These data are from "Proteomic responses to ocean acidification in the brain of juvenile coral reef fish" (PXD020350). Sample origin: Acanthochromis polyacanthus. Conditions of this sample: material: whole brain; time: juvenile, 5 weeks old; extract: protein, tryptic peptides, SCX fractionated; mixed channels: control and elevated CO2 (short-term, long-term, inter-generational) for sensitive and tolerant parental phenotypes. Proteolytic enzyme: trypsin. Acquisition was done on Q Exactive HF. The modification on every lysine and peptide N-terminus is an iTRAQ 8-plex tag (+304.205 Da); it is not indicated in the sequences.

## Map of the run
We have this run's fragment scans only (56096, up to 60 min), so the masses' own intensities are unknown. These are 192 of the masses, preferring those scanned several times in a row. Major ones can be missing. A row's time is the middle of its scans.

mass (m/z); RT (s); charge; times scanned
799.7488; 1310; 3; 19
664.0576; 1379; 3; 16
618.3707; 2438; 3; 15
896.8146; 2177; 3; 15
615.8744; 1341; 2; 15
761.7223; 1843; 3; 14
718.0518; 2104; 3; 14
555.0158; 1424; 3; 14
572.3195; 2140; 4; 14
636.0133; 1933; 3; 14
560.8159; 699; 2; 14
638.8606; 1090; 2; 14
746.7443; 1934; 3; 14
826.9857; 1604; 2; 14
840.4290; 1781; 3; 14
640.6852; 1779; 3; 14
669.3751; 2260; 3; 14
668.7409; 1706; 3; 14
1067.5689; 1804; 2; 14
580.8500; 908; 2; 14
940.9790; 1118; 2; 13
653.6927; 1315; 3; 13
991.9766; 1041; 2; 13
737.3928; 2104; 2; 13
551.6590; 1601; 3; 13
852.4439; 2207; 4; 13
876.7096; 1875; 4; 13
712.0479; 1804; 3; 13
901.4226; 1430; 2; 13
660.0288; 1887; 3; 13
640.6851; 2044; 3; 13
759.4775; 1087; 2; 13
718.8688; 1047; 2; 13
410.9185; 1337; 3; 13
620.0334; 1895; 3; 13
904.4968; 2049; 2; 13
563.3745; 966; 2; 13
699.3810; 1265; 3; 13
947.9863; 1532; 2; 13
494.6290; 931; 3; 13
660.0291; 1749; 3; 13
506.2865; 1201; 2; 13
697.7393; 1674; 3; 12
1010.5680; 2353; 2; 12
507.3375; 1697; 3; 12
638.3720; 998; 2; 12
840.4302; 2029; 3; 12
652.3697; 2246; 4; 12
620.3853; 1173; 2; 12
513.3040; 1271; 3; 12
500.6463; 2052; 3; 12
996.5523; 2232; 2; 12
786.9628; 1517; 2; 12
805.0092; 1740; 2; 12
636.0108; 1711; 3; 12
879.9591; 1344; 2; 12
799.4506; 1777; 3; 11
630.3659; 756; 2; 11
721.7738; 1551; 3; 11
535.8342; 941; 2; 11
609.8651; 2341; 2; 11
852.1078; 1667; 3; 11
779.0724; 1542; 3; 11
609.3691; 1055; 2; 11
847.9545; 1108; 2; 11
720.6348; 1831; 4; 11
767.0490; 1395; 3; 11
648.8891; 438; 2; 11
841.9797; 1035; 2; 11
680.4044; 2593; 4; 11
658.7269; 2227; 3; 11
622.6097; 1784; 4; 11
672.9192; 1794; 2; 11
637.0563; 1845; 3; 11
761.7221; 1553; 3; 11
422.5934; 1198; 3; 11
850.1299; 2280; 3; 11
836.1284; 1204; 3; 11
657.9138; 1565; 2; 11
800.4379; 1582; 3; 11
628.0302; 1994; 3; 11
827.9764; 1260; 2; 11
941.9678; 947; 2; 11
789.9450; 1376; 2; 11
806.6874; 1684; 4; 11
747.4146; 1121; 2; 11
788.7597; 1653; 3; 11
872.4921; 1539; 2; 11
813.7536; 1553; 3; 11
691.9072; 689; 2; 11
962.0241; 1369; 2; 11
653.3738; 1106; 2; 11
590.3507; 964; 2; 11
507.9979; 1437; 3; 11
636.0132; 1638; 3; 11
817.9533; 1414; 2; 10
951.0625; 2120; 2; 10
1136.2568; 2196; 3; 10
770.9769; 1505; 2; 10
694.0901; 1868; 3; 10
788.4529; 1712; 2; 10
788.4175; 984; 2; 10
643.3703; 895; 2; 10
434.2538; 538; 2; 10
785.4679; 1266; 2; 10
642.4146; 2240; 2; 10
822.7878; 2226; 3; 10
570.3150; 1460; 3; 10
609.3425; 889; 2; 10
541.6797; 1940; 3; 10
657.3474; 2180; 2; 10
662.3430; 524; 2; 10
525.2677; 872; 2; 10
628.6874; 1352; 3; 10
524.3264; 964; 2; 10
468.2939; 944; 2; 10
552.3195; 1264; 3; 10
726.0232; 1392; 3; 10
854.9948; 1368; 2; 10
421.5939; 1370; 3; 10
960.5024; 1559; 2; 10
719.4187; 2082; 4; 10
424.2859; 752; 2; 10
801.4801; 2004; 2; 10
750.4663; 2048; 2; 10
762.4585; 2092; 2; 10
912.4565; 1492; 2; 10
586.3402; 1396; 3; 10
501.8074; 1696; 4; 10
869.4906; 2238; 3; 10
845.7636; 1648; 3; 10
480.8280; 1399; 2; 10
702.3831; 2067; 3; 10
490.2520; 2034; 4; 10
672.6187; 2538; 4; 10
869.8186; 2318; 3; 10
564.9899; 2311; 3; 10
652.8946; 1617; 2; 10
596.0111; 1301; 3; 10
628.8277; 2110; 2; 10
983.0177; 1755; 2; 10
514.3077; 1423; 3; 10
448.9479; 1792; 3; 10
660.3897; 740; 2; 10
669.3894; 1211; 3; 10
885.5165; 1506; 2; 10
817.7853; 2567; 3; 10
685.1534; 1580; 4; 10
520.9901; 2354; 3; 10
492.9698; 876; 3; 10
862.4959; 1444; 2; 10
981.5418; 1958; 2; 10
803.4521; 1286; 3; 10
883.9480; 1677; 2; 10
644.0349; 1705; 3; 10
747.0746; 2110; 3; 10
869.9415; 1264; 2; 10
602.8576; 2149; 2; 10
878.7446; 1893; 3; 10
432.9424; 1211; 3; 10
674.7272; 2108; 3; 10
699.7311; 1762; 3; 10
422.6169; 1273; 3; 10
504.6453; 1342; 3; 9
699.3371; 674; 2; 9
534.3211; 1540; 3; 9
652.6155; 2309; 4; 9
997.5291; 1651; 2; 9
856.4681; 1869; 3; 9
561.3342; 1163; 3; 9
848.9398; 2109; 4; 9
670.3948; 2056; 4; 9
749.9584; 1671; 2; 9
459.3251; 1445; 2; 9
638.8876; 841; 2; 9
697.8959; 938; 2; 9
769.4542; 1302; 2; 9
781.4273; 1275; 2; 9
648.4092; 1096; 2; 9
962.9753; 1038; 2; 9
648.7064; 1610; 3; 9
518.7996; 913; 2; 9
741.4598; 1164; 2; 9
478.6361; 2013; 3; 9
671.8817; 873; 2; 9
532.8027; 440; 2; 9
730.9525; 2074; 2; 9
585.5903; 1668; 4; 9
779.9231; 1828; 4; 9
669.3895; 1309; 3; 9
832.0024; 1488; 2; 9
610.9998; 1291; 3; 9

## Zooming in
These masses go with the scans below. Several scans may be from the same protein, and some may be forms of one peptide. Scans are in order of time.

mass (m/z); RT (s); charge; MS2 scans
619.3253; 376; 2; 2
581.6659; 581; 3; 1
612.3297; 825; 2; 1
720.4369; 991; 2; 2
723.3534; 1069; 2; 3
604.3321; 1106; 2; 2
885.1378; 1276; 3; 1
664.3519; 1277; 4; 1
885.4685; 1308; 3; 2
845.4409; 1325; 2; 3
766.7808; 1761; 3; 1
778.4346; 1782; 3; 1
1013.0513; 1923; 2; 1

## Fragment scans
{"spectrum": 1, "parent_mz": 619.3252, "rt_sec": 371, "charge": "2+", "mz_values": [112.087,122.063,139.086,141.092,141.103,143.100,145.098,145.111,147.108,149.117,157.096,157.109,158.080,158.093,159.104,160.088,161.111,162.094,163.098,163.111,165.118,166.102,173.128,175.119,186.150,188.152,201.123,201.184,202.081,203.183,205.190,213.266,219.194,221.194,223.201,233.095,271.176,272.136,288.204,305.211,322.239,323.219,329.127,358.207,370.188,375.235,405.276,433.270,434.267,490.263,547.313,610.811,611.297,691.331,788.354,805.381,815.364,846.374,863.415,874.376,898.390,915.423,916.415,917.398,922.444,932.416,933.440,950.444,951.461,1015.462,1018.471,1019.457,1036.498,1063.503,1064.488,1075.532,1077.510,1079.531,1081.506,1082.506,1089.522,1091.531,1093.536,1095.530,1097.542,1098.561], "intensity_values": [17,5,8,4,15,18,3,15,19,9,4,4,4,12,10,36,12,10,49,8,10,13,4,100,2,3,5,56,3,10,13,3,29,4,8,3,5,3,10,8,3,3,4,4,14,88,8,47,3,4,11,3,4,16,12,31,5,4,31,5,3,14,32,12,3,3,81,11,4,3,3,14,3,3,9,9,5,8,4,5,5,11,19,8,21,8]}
Candidate: QNSNDSLR, 99%
Peak identities:
175.119	y1
288.204	y2
375.235	y3
490.263	y4
691.331	y6
805.381	y7
433.270	b1
547.313	b2
863.415	b5
950.444	b6
157.109	y1-18
158.093	y1-17
271.176	y2-17
358.207	y3-17
788.354	y7-17
405.276	a1
610.811	prec-17^2
173.128	internal SL-28
201.123	internal SL
202.081	internal NS
112.087	imm. R-17
305.211	tag ion

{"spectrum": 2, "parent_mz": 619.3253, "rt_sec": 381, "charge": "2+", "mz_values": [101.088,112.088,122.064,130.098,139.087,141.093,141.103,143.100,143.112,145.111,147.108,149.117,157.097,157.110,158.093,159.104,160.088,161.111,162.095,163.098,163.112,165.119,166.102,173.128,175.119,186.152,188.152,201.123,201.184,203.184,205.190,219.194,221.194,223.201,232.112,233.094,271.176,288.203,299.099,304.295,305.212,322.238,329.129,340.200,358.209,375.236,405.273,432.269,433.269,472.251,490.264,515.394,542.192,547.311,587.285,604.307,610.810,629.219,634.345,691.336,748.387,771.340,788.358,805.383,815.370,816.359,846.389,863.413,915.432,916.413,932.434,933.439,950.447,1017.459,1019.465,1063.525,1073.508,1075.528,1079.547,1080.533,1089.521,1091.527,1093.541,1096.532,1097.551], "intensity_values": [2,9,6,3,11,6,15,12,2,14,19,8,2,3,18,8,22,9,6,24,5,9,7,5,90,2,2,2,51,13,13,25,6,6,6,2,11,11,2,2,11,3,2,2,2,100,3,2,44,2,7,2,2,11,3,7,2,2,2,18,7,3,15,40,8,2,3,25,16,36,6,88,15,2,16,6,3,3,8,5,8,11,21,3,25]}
The same precursor as scan 1 and at about the same time. Recurring here: that scan's b5, b6, y1, y2, y3, y4, y6 and y7.
Candidate: QNSNDSLR, 99%
Peak identities:
175.119	y1
288.203	y2
375.236	y3
490.264	y4
604.307	y5
691.336	y6
805.383	y7
433.269	b1
547.311	b2
634.345	b3
748.387	b4
863.413	b5
950.447	b6
1063.525	b7
157.110	y1-18
158.093	y1-17
271.176	y2-17
358.209	y3-17
472.251	y4-18
587.285	y5-17
788.358	y7-17
846.389	b5-17
932.434	b6-18
405.273	a1
610.810	prec-17^2
173.128	internal SL-28
201.123	internal SL
112.088	imm. R-17
305.212	tag ion

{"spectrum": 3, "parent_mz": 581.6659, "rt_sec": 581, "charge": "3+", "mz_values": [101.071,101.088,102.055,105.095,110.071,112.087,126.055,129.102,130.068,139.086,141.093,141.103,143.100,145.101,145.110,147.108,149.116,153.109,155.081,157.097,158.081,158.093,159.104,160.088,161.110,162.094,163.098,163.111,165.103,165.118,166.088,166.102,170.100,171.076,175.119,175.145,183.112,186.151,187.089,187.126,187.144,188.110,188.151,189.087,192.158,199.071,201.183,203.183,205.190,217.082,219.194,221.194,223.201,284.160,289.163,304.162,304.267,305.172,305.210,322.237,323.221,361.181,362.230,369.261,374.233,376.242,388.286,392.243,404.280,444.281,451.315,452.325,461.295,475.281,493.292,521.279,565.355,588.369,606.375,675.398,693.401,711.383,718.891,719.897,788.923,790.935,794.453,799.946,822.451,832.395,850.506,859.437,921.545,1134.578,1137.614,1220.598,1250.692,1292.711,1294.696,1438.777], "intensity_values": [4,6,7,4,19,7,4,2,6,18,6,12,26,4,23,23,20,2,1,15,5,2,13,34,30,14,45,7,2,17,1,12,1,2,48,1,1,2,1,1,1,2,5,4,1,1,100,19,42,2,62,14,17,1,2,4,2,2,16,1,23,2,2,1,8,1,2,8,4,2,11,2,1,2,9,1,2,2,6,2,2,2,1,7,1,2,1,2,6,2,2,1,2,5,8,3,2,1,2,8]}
Candidate: STLSEANKER, 90%
Peak identities:
175.119	y1
304.162	y2
850.506	y4
921.545	y5
1137.614	y7
1250.692	y8
392.243	b1
493.292	b2
606.375	b3
693.401	b4
822.451	b5
158.093	y1-17
475.281	b2-18
588.369	b3-18
675.398	b4-18
794.453	a5
102.055	imm. E
112.087	imm. R-17
305.210	tag ion

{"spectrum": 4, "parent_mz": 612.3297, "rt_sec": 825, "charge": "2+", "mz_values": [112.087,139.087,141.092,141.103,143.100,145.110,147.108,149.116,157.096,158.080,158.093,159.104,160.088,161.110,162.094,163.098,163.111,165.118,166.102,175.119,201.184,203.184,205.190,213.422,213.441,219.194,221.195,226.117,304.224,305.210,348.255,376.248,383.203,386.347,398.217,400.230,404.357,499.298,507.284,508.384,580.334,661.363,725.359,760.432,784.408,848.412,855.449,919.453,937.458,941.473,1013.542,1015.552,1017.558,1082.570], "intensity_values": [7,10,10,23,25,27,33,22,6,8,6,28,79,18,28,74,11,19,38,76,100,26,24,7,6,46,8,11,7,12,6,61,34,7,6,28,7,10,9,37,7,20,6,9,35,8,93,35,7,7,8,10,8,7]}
Candidate: AMAM(ox)VPQR, 90%; alternatively AM(ox)AMVPQR, 10%
The doubt is over which residue is modified.
Peak identities under the best match:
175.119	y1
400.230	y3
499.298	y4
848.412	y7
376.248	b1
507.284	b2
725.359	b4
158.093	y1-17
383.203	y3-17
784.408	y7-64
661.363	b4-64
760.432	b5-64
348.255	a1
580.334	prec-64^2
112.087	imm. R-17
305.210	tag ion

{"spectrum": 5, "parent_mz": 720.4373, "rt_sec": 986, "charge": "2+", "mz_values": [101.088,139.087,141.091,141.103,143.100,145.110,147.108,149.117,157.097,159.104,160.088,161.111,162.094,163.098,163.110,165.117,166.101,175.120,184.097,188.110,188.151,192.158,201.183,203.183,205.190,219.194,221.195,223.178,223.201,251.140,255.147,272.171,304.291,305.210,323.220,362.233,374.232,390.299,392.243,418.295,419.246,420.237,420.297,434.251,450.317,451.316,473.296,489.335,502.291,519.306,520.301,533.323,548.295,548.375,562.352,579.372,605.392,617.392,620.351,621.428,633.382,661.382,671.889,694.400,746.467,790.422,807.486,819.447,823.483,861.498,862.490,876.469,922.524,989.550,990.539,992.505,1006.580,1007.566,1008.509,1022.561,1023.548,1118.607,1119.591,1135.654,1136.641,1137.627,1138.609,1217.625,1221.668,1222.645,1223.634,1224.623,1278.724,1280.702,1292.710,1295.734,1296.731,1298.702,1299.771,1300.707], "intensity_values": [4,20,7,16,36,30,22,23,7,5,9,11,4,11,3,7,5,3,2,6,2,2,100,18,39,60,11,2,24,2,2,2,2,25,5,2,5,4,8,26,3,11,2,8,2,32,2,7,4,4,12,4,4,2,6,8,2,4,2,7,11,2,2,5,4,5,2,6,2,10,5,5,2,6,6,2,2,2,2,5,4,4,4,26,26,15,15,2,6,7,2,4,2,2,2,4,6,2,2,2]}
Candidate: IAQSN(deam)GIK, 50%
Peak identities:
451.316	y1
621.428	y3
823.483	y5
1022.561	y7
418.295	b1
489.335	b2
617.392	b3
819.447	b5
876.469	b6
989.550	b7
390.299	a1
305.210	tag ion

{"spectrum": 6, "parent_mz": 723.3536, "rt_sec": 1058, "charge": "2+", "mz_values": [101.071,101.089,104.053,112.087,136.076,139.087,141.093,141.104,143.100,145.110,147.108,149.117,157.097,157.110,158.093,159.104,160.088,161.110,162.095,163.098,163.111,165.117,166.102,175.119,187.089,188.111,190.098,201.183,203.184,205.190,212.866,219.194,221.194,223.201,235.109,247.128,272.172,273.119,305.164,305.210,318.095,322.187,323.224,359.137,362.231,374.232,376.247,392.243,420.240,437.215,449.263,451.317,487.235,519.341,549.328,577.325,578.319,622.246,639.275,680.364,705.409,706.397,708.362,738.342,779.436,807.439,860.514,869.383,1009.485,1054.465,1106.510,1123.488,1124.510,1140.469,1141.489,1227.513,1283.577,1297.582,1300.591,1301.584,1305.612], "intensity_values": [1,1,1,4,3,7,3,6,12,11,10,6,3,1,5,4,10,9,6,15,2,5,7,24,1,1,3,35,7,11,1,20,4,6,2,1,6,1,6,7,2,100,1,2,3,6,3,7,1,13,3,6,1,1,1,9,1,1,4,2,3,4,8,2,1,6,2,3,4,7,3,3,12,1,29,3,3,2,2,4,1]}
Candidate: SGQMVSDDFR, 99%
Peak identities:
175.119	y1
322.187	y2
437.215	y3
639.275	y5
738.342	y6
869.383	y7
1054.465	y9
392.243	b1
449.263	b2
577.325	b3
708.362	b4
807.439	b5
1009.485	b7
1124.510	b8
157.110	y1-18
158.093	y1-17
305.164	y2-17
622.246	y5-17
1106.510	b8-18
549.328	a3
779.436	a5
318.095	internal SDD
101.071	imm. Q
104.053	imm. M
112.087	imm. R-17
305.210	tag ion

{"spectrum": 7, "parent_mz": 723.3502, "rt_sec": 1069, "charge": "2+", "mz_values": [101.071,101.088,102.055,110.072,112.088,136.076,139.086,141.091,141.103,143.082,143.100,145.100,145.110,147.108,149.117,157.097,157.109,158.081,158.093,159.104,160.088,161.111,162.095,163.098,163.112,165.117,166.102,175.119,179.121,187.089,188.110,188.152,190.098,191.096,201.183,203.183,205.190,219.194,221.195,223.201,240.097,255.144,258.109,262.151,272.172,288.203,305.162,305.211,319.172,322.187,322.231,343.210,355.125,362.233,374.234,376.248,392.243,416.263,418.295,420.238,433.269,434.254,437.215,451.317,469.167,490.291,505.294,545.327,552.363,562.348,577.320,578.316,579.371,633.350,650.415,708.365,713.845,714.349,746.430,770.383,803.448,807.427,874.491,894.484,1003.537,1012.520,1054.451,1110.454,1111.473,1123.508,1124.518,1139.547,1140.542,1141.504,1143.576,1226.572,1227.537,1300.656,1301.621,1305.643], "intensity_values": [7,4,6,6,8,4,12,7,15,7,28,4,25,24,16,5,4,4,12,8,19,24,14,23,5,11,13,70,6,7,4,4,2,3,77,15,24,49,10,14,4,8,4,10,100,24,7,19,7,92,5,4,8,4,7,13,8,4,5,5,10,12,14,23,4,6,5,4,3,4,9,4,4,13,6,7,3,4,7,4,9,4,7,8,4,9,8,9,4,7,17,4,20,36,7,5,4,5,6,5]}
Same precursor as scan 6 and at about the same time. The peaks in common include scan 6's b3, b4, b5, b8, y1, y2, y3 and y9.
Candidate: SGQMVSDDFR, 99%
Peak identities:
175.119	y1
322.187	y2
437.215	y3
1054.451	y9
392.243	b1
577.320	b3
708.365	b4
807.427	b5
1124.518	b8
157.109	y1-18
158.093	y1-17
305.162	y2-17
714.349	prec-18^2
101.071	imm. Q
112.088	imm. R-17
305.211	tag ion

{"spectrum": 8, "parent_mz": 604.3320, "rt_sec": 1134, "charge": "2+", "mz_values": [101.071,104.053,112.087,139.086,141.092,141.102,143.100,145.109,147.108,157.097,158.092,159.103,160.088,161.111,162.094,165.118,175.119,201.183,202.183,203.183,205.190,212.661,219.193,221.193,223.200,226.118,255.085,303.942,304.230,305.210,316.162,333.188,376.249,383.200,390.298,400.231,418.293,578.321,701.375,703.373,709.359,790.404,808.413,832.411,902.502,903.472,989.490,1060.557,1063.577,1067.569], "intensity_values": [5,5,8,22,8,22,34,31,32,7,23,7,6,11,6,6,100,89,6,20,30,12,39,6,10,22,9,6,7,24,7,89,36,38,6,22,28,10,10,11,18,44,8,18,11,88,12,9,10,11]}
Against scan 4, this peptide measures about 16.00 Da lighter. Shared peaks include that scan's b1, y1 and y3. Shifted by that mass: scan 4's b4 to 709.359, y7 to 832.411.
Candidate: AMAMVPQR, 99%
Peak identities:
175.119	y1
400.231	y3
701.375	y6
832.411	y7
376.249	b1
578.321	b3
709.359	b4
158.092	y1-17
383.200	y3-17
101.071	imm. Q
104.053	imm. M
112.087	imm. R-17
305.210	tag ion

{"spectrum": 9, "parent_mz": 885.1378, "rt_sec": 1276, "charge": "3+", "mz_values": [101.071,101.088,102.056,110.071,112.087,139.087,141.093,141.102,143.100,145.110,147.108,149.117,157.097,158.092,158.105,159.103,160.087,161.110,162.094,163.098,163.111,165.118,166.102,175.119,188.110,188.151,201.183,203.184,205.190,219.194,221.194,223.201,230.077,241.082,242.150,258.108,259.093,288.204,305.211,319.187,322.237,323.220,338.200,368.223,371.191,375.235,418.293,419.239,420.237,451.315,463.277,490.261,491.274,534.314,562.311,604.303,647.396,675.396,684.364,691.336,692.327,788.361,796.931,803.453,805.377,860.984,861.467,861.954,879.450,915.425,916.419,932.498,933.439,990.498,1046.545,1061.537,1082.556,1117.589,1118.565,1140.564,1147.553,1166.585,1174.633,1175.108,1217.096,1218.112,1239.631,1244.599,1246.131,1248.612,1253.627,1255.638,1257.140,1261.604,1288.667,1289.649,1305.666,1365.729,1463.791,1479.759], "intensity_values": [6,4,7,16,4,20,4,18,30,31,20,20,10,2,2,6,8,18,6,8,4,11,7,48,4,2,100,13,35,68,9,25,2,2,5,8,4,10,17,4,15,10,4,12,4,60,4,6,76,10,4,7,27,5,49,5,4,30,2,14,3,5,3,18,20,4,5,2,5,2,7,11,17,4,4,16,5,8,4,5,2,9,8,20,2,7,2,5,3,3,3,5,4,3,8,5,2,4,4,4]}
Relative to scan 2, the neutral mass is about 1415.76 Da heavier. Shared peaks include that scan's y1, y2, y3, y4, y5, y6 and y7.
Candidate: DAALQEELNKQNSNDSLR, 99%
Peak identities:
175.119	y1
288.204	y2
375.235	y3
490.261	y4
604.303	y5
691.336	y6
805.377	y7
933.439	y8
1365.729	y9
1479.759	y10
796.931	y11^2
861.467	y12^2
1046.545	y15^2
1117.589	y17^2
420.237	b1
491.274	b2
562.311	b3
675.396	b4
803.453	b5
932.498	b6
1061.537	b7
1174.633	b8
1288.667	b9
860.984	b10^2
158.092	y1-17
788.361	y7-17
915.425	y8-18
916.419	y8-17
463.277	a2
534.314	a3
647.396	a4
879.450	prec-17^3
230.077	internal ND
241.082	internal EE-18
242.150	internal LQ
258.108	internal QE
259.093	internal EE
371.191	internal LQE
101.071	imm. Q
102.056	imm. E
112.087	imm. R-17
305.211	tag ion

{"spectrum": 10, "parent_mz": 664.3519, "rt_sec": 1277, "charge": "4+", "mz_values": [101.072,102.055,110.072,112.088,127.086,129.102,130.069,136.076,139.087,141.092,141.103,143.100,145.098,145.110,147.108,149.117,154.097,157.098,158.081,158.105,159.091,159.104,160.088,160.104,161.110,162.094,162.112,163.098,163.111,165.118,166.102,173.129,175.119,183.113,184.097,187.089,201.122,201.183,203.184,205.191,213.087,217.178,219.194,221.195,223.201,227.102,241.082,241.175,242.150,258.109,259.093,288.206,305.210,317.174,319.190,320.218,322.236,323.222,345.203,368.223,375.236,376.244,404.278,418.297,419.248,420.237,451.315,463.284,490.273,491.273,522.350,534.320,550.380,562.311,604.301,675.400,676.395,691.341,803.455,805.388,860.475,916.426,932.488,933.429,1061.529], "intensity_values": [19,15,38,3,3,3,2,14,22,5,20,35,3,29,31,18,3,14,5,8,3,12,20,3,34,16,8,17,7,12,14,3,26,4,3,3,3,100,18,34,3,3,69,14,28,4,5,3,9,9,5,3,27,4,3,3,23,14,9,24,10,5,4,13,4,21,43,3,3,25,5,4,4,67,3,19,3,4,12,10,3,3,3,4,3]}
Relative to scan 9, the neutral mass is about 0.99 Da heavier. Recurring here: that scan's b7, y1, y2, y3, y5, y6, y7 and y8.
Candidate: DAALQEELN(deam)KQNSNDSLR, 50%; alternatively DAALQEELNKQNSNDSLR with an M+1 precursor, 35%
The extra dalton could be deamidation or an isotope peak.
Peak identities under the best match:
175.119	y1
288.206	y2
375.236	y3
604.301	y5
691.341	y6
805.388	y7
933.429	y8
420.237	b1
491.273	b2
562.311	b3
675.400	b4
803.455	b5
932.488	b6
1061.529	b7
916.426	y8-17
463.284	a2
534.320	a3
101.072	imm. Q
102.055	imm. E
112.088	imm. R-17
305.210	tag ion

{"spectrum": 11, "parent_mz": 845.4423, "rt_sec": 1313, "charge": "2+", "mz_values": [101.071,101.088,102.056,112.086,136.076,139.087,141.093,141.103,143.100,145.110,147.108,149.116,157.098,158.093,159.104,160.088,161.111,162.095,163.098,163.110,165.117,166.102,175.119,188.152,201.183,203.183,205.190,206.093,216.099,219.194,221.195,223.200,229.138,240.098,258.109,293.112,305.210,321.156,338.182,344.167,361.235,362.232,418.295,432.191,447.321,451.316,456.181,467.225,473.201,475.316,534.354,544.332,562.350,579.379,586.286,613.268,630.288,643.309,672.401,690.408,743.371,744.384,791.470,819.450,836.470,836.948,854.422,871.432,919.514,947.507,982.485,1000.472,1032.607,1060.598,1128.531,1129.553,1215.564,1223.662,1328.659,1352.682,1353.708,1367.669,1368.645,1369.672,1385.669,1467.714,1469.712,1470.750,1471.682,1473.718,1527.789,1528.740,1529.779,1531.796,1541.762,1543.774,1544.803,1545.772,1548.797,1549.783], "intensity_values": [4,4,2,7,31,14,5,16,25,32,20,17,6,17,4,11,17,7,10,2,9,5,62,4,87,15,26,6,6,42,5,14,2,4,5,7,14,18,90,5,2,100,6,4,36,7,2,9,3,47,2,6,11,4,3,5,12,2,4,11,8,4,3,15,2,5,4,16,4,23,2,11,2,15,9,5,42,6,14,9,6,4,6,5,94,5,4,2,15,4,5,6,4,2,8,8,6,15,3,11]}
Candidate: GISQEQLYEYR, 99%
Peak identities:
175.119	y1
338.182	y2
467.225	y3
630.288	y4
743.371	y5
871.432	y6
1000.472	y7
1128.531	y8
1215.564	y9
1328.659	y10
362.232	b1
475.316	b2
562.350	b3
690.408	b4
819.450	b5
947.507	b6
1060.598	b7
1223.662	b8
158.093	y1-17
321.156	y2-17
672.401	b4-18
447.321	a2
534.354	a3
919.514	a6
216.099	internal SQ
240.098	internal QE-18
258.109	internal QE
293.112	internal YE
473.201	internal SQEQ
101.071	imm. Q
102.056	imm. E
112.086	imm. R-17
136.076	imm. Y
305.210	tag ion

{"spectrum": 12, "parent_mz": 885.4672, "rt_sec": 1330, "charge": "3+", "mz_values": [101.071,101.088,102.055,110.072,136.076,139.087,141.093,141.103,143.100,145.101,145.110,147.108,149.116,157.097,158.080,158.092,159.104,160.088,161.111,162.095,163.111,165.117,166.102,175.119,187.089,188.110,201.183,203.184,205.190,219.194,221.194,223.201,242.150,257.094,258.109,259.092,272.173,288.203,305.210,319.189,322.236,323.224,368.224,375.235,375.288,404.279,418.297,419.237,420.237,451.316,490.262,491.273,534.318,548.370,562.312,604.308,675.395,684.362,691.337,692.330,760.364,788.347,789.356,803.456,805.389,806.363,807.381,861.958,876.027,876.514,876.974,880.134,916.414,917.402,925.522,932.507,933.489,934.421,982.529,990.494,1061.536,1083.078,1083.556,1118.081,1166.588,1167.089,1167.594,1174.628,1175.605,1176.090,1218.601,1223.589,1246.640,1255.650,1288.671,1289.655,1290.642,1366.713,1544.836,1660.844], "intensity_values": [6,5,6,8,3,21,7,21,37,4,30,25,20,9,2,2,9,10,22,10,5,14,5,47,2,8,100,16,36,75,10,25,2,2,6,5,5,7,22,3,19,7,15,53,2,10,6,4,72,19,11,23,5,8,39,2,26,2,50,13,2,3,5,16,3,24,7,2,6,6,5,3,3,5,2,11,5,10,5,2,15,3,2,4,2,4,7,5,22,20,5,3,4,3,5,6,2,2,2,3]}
Against scan 9, the neutral mass is about 0.99 Da heavier. Shared peaks include that scan's b8, b9, y1, y2, y3, y4, y5 and y6. Shifted by that mass, divided by the ion's charge: scan 9's y7 to 806.363, y8 to 934.421, y9 to 1366.713, y12^2 to 861.958, y17^2 to 1118.081.
Candidate: DAALQEELNKQN(deam)SNDSLR, 95%
Peak identities:
175.119	y1
288.203	y2
375.235	y3
490.262	y4
604.308	y5
691.337	y6
806.363	y7
934.421	y8
1366.713	y9
861.958	y12^2
990.494	y14^2
1118.081	y17^2
420.237	b1
491.273	b2
562.312	b3
675.395	b4
803.456	b5
932.507	b6
1061.536	b7
1174.628	b8
1288.671	b9
982.529	b12^2
1083.078	b14^2
158.092	y1-17
788.347	y7-18
916.414	y8-18
917.402	y8-17
534.318	a3
101.071	imm. Q
102.055	imm. E
305.210	tag ion

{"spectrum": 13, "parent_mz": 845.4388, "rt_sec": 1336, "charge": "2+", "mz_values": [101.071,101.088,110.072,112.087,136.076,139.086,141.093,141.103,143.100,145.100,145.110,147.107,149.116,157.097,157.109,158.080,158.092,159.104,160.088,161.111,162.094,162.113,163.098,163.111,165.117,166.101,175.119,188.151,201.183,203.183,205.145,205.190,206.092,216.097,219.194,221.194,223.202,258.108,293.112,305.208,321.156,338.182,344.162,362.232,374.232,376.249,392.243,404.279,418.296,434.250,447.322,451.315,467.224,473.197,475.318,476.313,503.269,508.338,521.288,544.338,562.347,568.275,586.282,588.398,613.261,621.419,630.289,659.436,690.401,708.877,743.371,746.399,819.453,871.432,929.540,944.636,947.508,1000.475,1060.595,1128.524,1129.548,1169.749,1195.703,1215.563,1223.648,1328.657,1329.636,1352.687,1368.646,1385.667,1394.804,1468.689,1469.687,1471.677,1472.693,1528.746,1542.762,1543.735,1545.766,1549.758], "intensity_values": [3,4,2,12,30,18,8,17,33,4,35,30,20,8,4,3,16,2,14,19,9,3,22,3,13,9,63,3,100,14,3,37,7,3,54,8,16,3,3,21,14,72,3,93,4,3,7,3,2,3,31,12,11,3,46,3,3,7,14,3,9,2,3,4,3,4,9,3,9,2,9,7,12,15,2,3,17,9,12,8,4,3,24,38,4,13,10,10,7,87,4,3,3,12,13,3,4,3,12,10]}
Same precursor as scan 11 and at about the same time. The peaks in common include that scan's y3, y4, y5, y6, y7, y8, y9 and y10.
Candidate: GISQEQLYEYR, 99%
Peak identities:
175.119	y1
338.182	y2
467.224	y3
630.289	y4
743.371	y5
871.432	y6
1000.475	y7
1128.524	y8
1215.563	y9
1328.657	y10
362.232	b1
475.318	b2
562.347	b3
690.401	b4
819.453	b5
947.508	b6
1060.595	b7
1223.648	b8
1352.687	b9
157.109	y1-18
158.092	y1-17
321.156	y2-17
613.261	y4-17
544.338	b3-18
447.322	a2
473.197	internal SQEQ
101.071	imm. Q
112.087	imm. R-17
136.076	imm. Y

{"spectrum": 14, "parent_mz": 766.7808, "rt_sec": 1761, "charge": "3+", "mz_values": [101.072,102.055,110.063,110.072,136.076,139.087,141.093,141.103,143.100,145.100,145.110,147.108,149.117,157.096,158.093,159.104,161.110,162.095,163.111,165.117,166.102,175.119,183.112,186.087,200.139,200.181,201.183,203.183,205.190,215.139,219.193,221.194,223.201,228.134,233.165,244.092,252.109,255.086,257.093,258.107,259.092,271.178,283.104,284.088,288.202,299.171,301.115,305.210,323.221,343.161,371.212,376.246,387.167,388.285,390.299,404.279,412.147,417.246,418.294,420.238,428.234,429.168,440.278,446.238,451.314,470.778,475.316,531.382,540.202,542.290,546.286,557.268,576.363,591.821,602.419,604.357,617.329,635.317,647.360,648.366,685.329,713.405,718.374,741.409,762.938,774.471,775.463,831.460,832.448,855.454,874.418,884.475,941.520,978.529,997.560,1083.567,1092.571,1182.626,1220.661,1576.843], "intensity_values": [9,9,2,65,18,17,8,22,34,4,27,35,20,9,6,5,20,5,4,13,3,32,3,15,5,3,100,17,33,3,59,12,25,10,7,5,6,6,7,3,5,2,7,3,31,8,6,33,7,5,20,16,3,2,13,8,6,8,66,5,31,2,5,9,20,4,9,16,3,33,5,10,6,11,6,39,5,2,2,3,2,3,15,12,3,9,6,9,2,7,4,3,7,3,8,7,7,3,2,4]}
Candidate: ILAGDKNFITAEELR, 99%
Peak identities:
175.119	y1
288.202	y2
417.246	y3
546.286	y4
617.329	y5
718.374	y6
831.460	y7
978.529	y8
1092.571	y9
762.938	y10^2
884.475	y13^2
418.294	b1
531.382	b2
602.419	b3
774.471	b5
158.093	y1-17
271.178	y2-17
997.560	b13-17^2
390.299	a1
102.055	imm. E

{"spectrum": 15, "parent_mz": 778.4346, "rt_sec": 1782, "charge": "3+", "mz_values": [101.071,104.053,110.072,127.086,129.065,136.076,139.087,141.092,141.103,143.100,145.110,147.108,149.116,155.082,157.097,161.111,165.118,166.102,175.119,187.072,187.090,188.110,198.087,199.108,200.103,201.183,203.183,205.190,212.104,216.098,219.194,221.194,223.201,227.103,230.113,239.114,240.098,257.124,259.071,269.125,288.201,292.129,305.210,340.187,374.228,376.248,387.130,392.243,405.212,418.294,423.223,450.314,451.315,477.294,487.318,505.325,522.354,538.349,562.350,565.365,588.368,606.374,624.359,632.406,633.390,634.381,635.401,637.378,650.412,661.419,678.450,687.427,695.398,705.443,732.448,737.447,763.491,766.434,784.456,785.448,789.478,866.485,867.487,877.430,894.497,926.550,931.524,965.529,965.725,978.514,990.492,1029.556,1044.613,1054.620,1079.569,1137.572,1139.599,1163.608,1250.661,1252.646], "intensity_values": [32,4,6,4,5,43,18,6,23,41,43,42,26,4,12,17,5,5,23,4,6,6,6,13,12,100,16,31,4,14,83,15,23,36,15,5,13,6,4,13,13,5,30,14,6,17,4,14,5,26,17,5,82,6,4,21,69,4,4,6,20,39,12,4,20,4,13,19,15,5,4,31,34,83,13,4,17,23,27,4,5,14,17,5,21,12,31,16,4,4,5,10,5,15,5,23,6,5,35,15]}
Candidate: ATFAAQANTVGAYIQAK, 90%
Peak identities:
451.315	y1
522.354	y2
650.412	y3
763.491	y4
926.550	y5
1054.620	y7
376.248	b1
477.294	b2
624.359	b3
695.398	b4
766.434	b5
894.497	b6
965.529	b7
1079.569	b8
505.325	y2-17
633.390	y3-17
1163.608	b9-17
292.129	internal GAY
405.212	internal YIQ
101.071	imm. Q
136.076	imm. Y
305.210	tag ion

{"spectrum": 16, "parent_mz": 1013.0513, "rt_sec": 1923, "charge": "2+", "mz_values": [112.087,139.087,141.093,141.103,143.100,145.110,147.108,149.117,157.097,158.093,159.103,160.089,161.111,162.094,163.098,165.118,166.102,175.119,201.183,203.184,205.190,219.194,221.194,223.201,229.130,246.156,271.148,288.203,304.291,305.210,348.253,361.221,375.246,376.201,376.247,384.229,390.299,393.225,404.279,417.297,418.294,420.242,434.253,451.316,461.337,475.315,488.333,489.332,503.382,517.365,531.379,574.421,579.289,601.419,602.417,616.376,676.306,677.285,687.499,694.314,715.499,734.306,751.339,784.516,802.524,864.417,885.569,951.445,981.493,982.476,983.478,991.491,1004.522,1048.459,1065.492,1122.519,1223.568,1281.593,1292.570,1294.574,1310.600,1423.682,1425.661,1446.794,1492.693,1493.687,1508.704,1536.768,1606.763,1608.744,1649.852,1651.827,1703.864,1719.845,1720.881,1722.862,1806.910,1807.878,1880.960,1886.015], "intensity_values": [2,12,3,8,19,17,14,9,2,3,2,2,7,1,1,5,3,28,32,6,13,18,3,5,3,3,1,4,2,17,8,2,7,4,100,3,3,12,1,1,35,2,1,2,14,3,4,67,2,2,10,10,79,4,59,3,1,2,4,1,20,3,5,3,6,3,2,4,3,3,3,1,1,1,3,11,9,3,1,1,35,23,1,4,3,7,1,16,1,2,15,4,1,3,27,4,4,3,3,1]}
Candidate: ALLISTGNSLGDGEFAR, 99%
Peak identities:
175.119	y1
246.156	y2
393.225	y3
579.289	y5
694.314	y6
751.339	y7
864.417	y8
951.445	y9
1065.492	y10
1122.519	y11
1223.568	y12
1310.600	y13
1423.682	y14
1536.768	y15
1649.852	y16
376.247	b1
489.332	b2
602.417	b3
715.499	b4
802.524	b5
1446.794	b12
158.093	y1-17
229.130	y2-17
376.201	y3-17
676.306	y6-18
677.285	y6-17
734.306	y7-17
1048.459	y10-17
1292.570	y13-18
784.516	b5-18
885.569	b6-18
348.253	a1
461.337	a2
574.421	a3
1004.522	prec-17^2
112.087	imm. R-17
305.210	tag ion

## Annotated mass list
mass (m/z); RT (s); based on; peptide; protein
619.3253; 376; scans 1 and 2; QNSNDSLR; Actinin alpha 4 (A0A3Q1HVA4)
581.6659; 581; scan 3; STLSEANKER; Actinin alpha 4 (A0A3Q1HVA4)
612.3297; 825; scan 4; AMAM(ox)VPQR (site uncertain); Actinin alpha 4 (A0A3Q1HVA4)
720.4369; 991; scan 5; IAQSN(deam)GIK (uncertain); Actinin alpha 4 (A0A3Q1HVA4), if the peptide is right
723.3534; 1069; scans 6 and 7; SGQMVSDDFR; Actinin alpha 4 (A0A3Q1HVA4)
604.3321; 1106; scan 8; AMAMVPQR; Actinin alpha 4 (A0A3Q1HVA4)
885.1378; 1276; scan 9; DAALQEELNKQNSNDSLR; Actinin alpha 4 (A0A3Q1HVA4)
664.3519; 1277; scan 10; DAALQEELN(deam)KQNSNDSLR (uncertain); Actinin alpha 4 (A0A3Q1HVA4)
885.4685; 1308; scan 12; DAALQEELNKQN(deam)SNDSLR; Actinin alpha 4 (A0A3Q1HVA4)
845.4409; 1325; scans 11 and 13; GISQEQLYEYR; Actinin alpha 4 (A0A3Q1HVA4)
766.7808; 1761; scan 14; ILAGDKNFITAEELR; Actinin alpha 4 (A0A3Q1HVA4)
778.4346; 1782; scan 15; ATFAAQANTVGAYIQAK; Actinin alpha 4 (A0A3Q1HVA4)
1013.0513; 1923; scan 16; ALLISTGNSLGDGEFAR; Actinin alpha 4 (A0A3Q1HVA4)

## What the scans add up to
- Scans 1, 2, 3, 4, 6, 7, 8, 9, 10, 11, 12, 13, 14, 15 and 16: 9 peptides of Actinin alpha 4 (A0A3Q1HVA4). These scans cover residues 563-572, 614-656, 749-759, 797-823 and 864-878 of its 921 residues. Scan 5 may belong here too.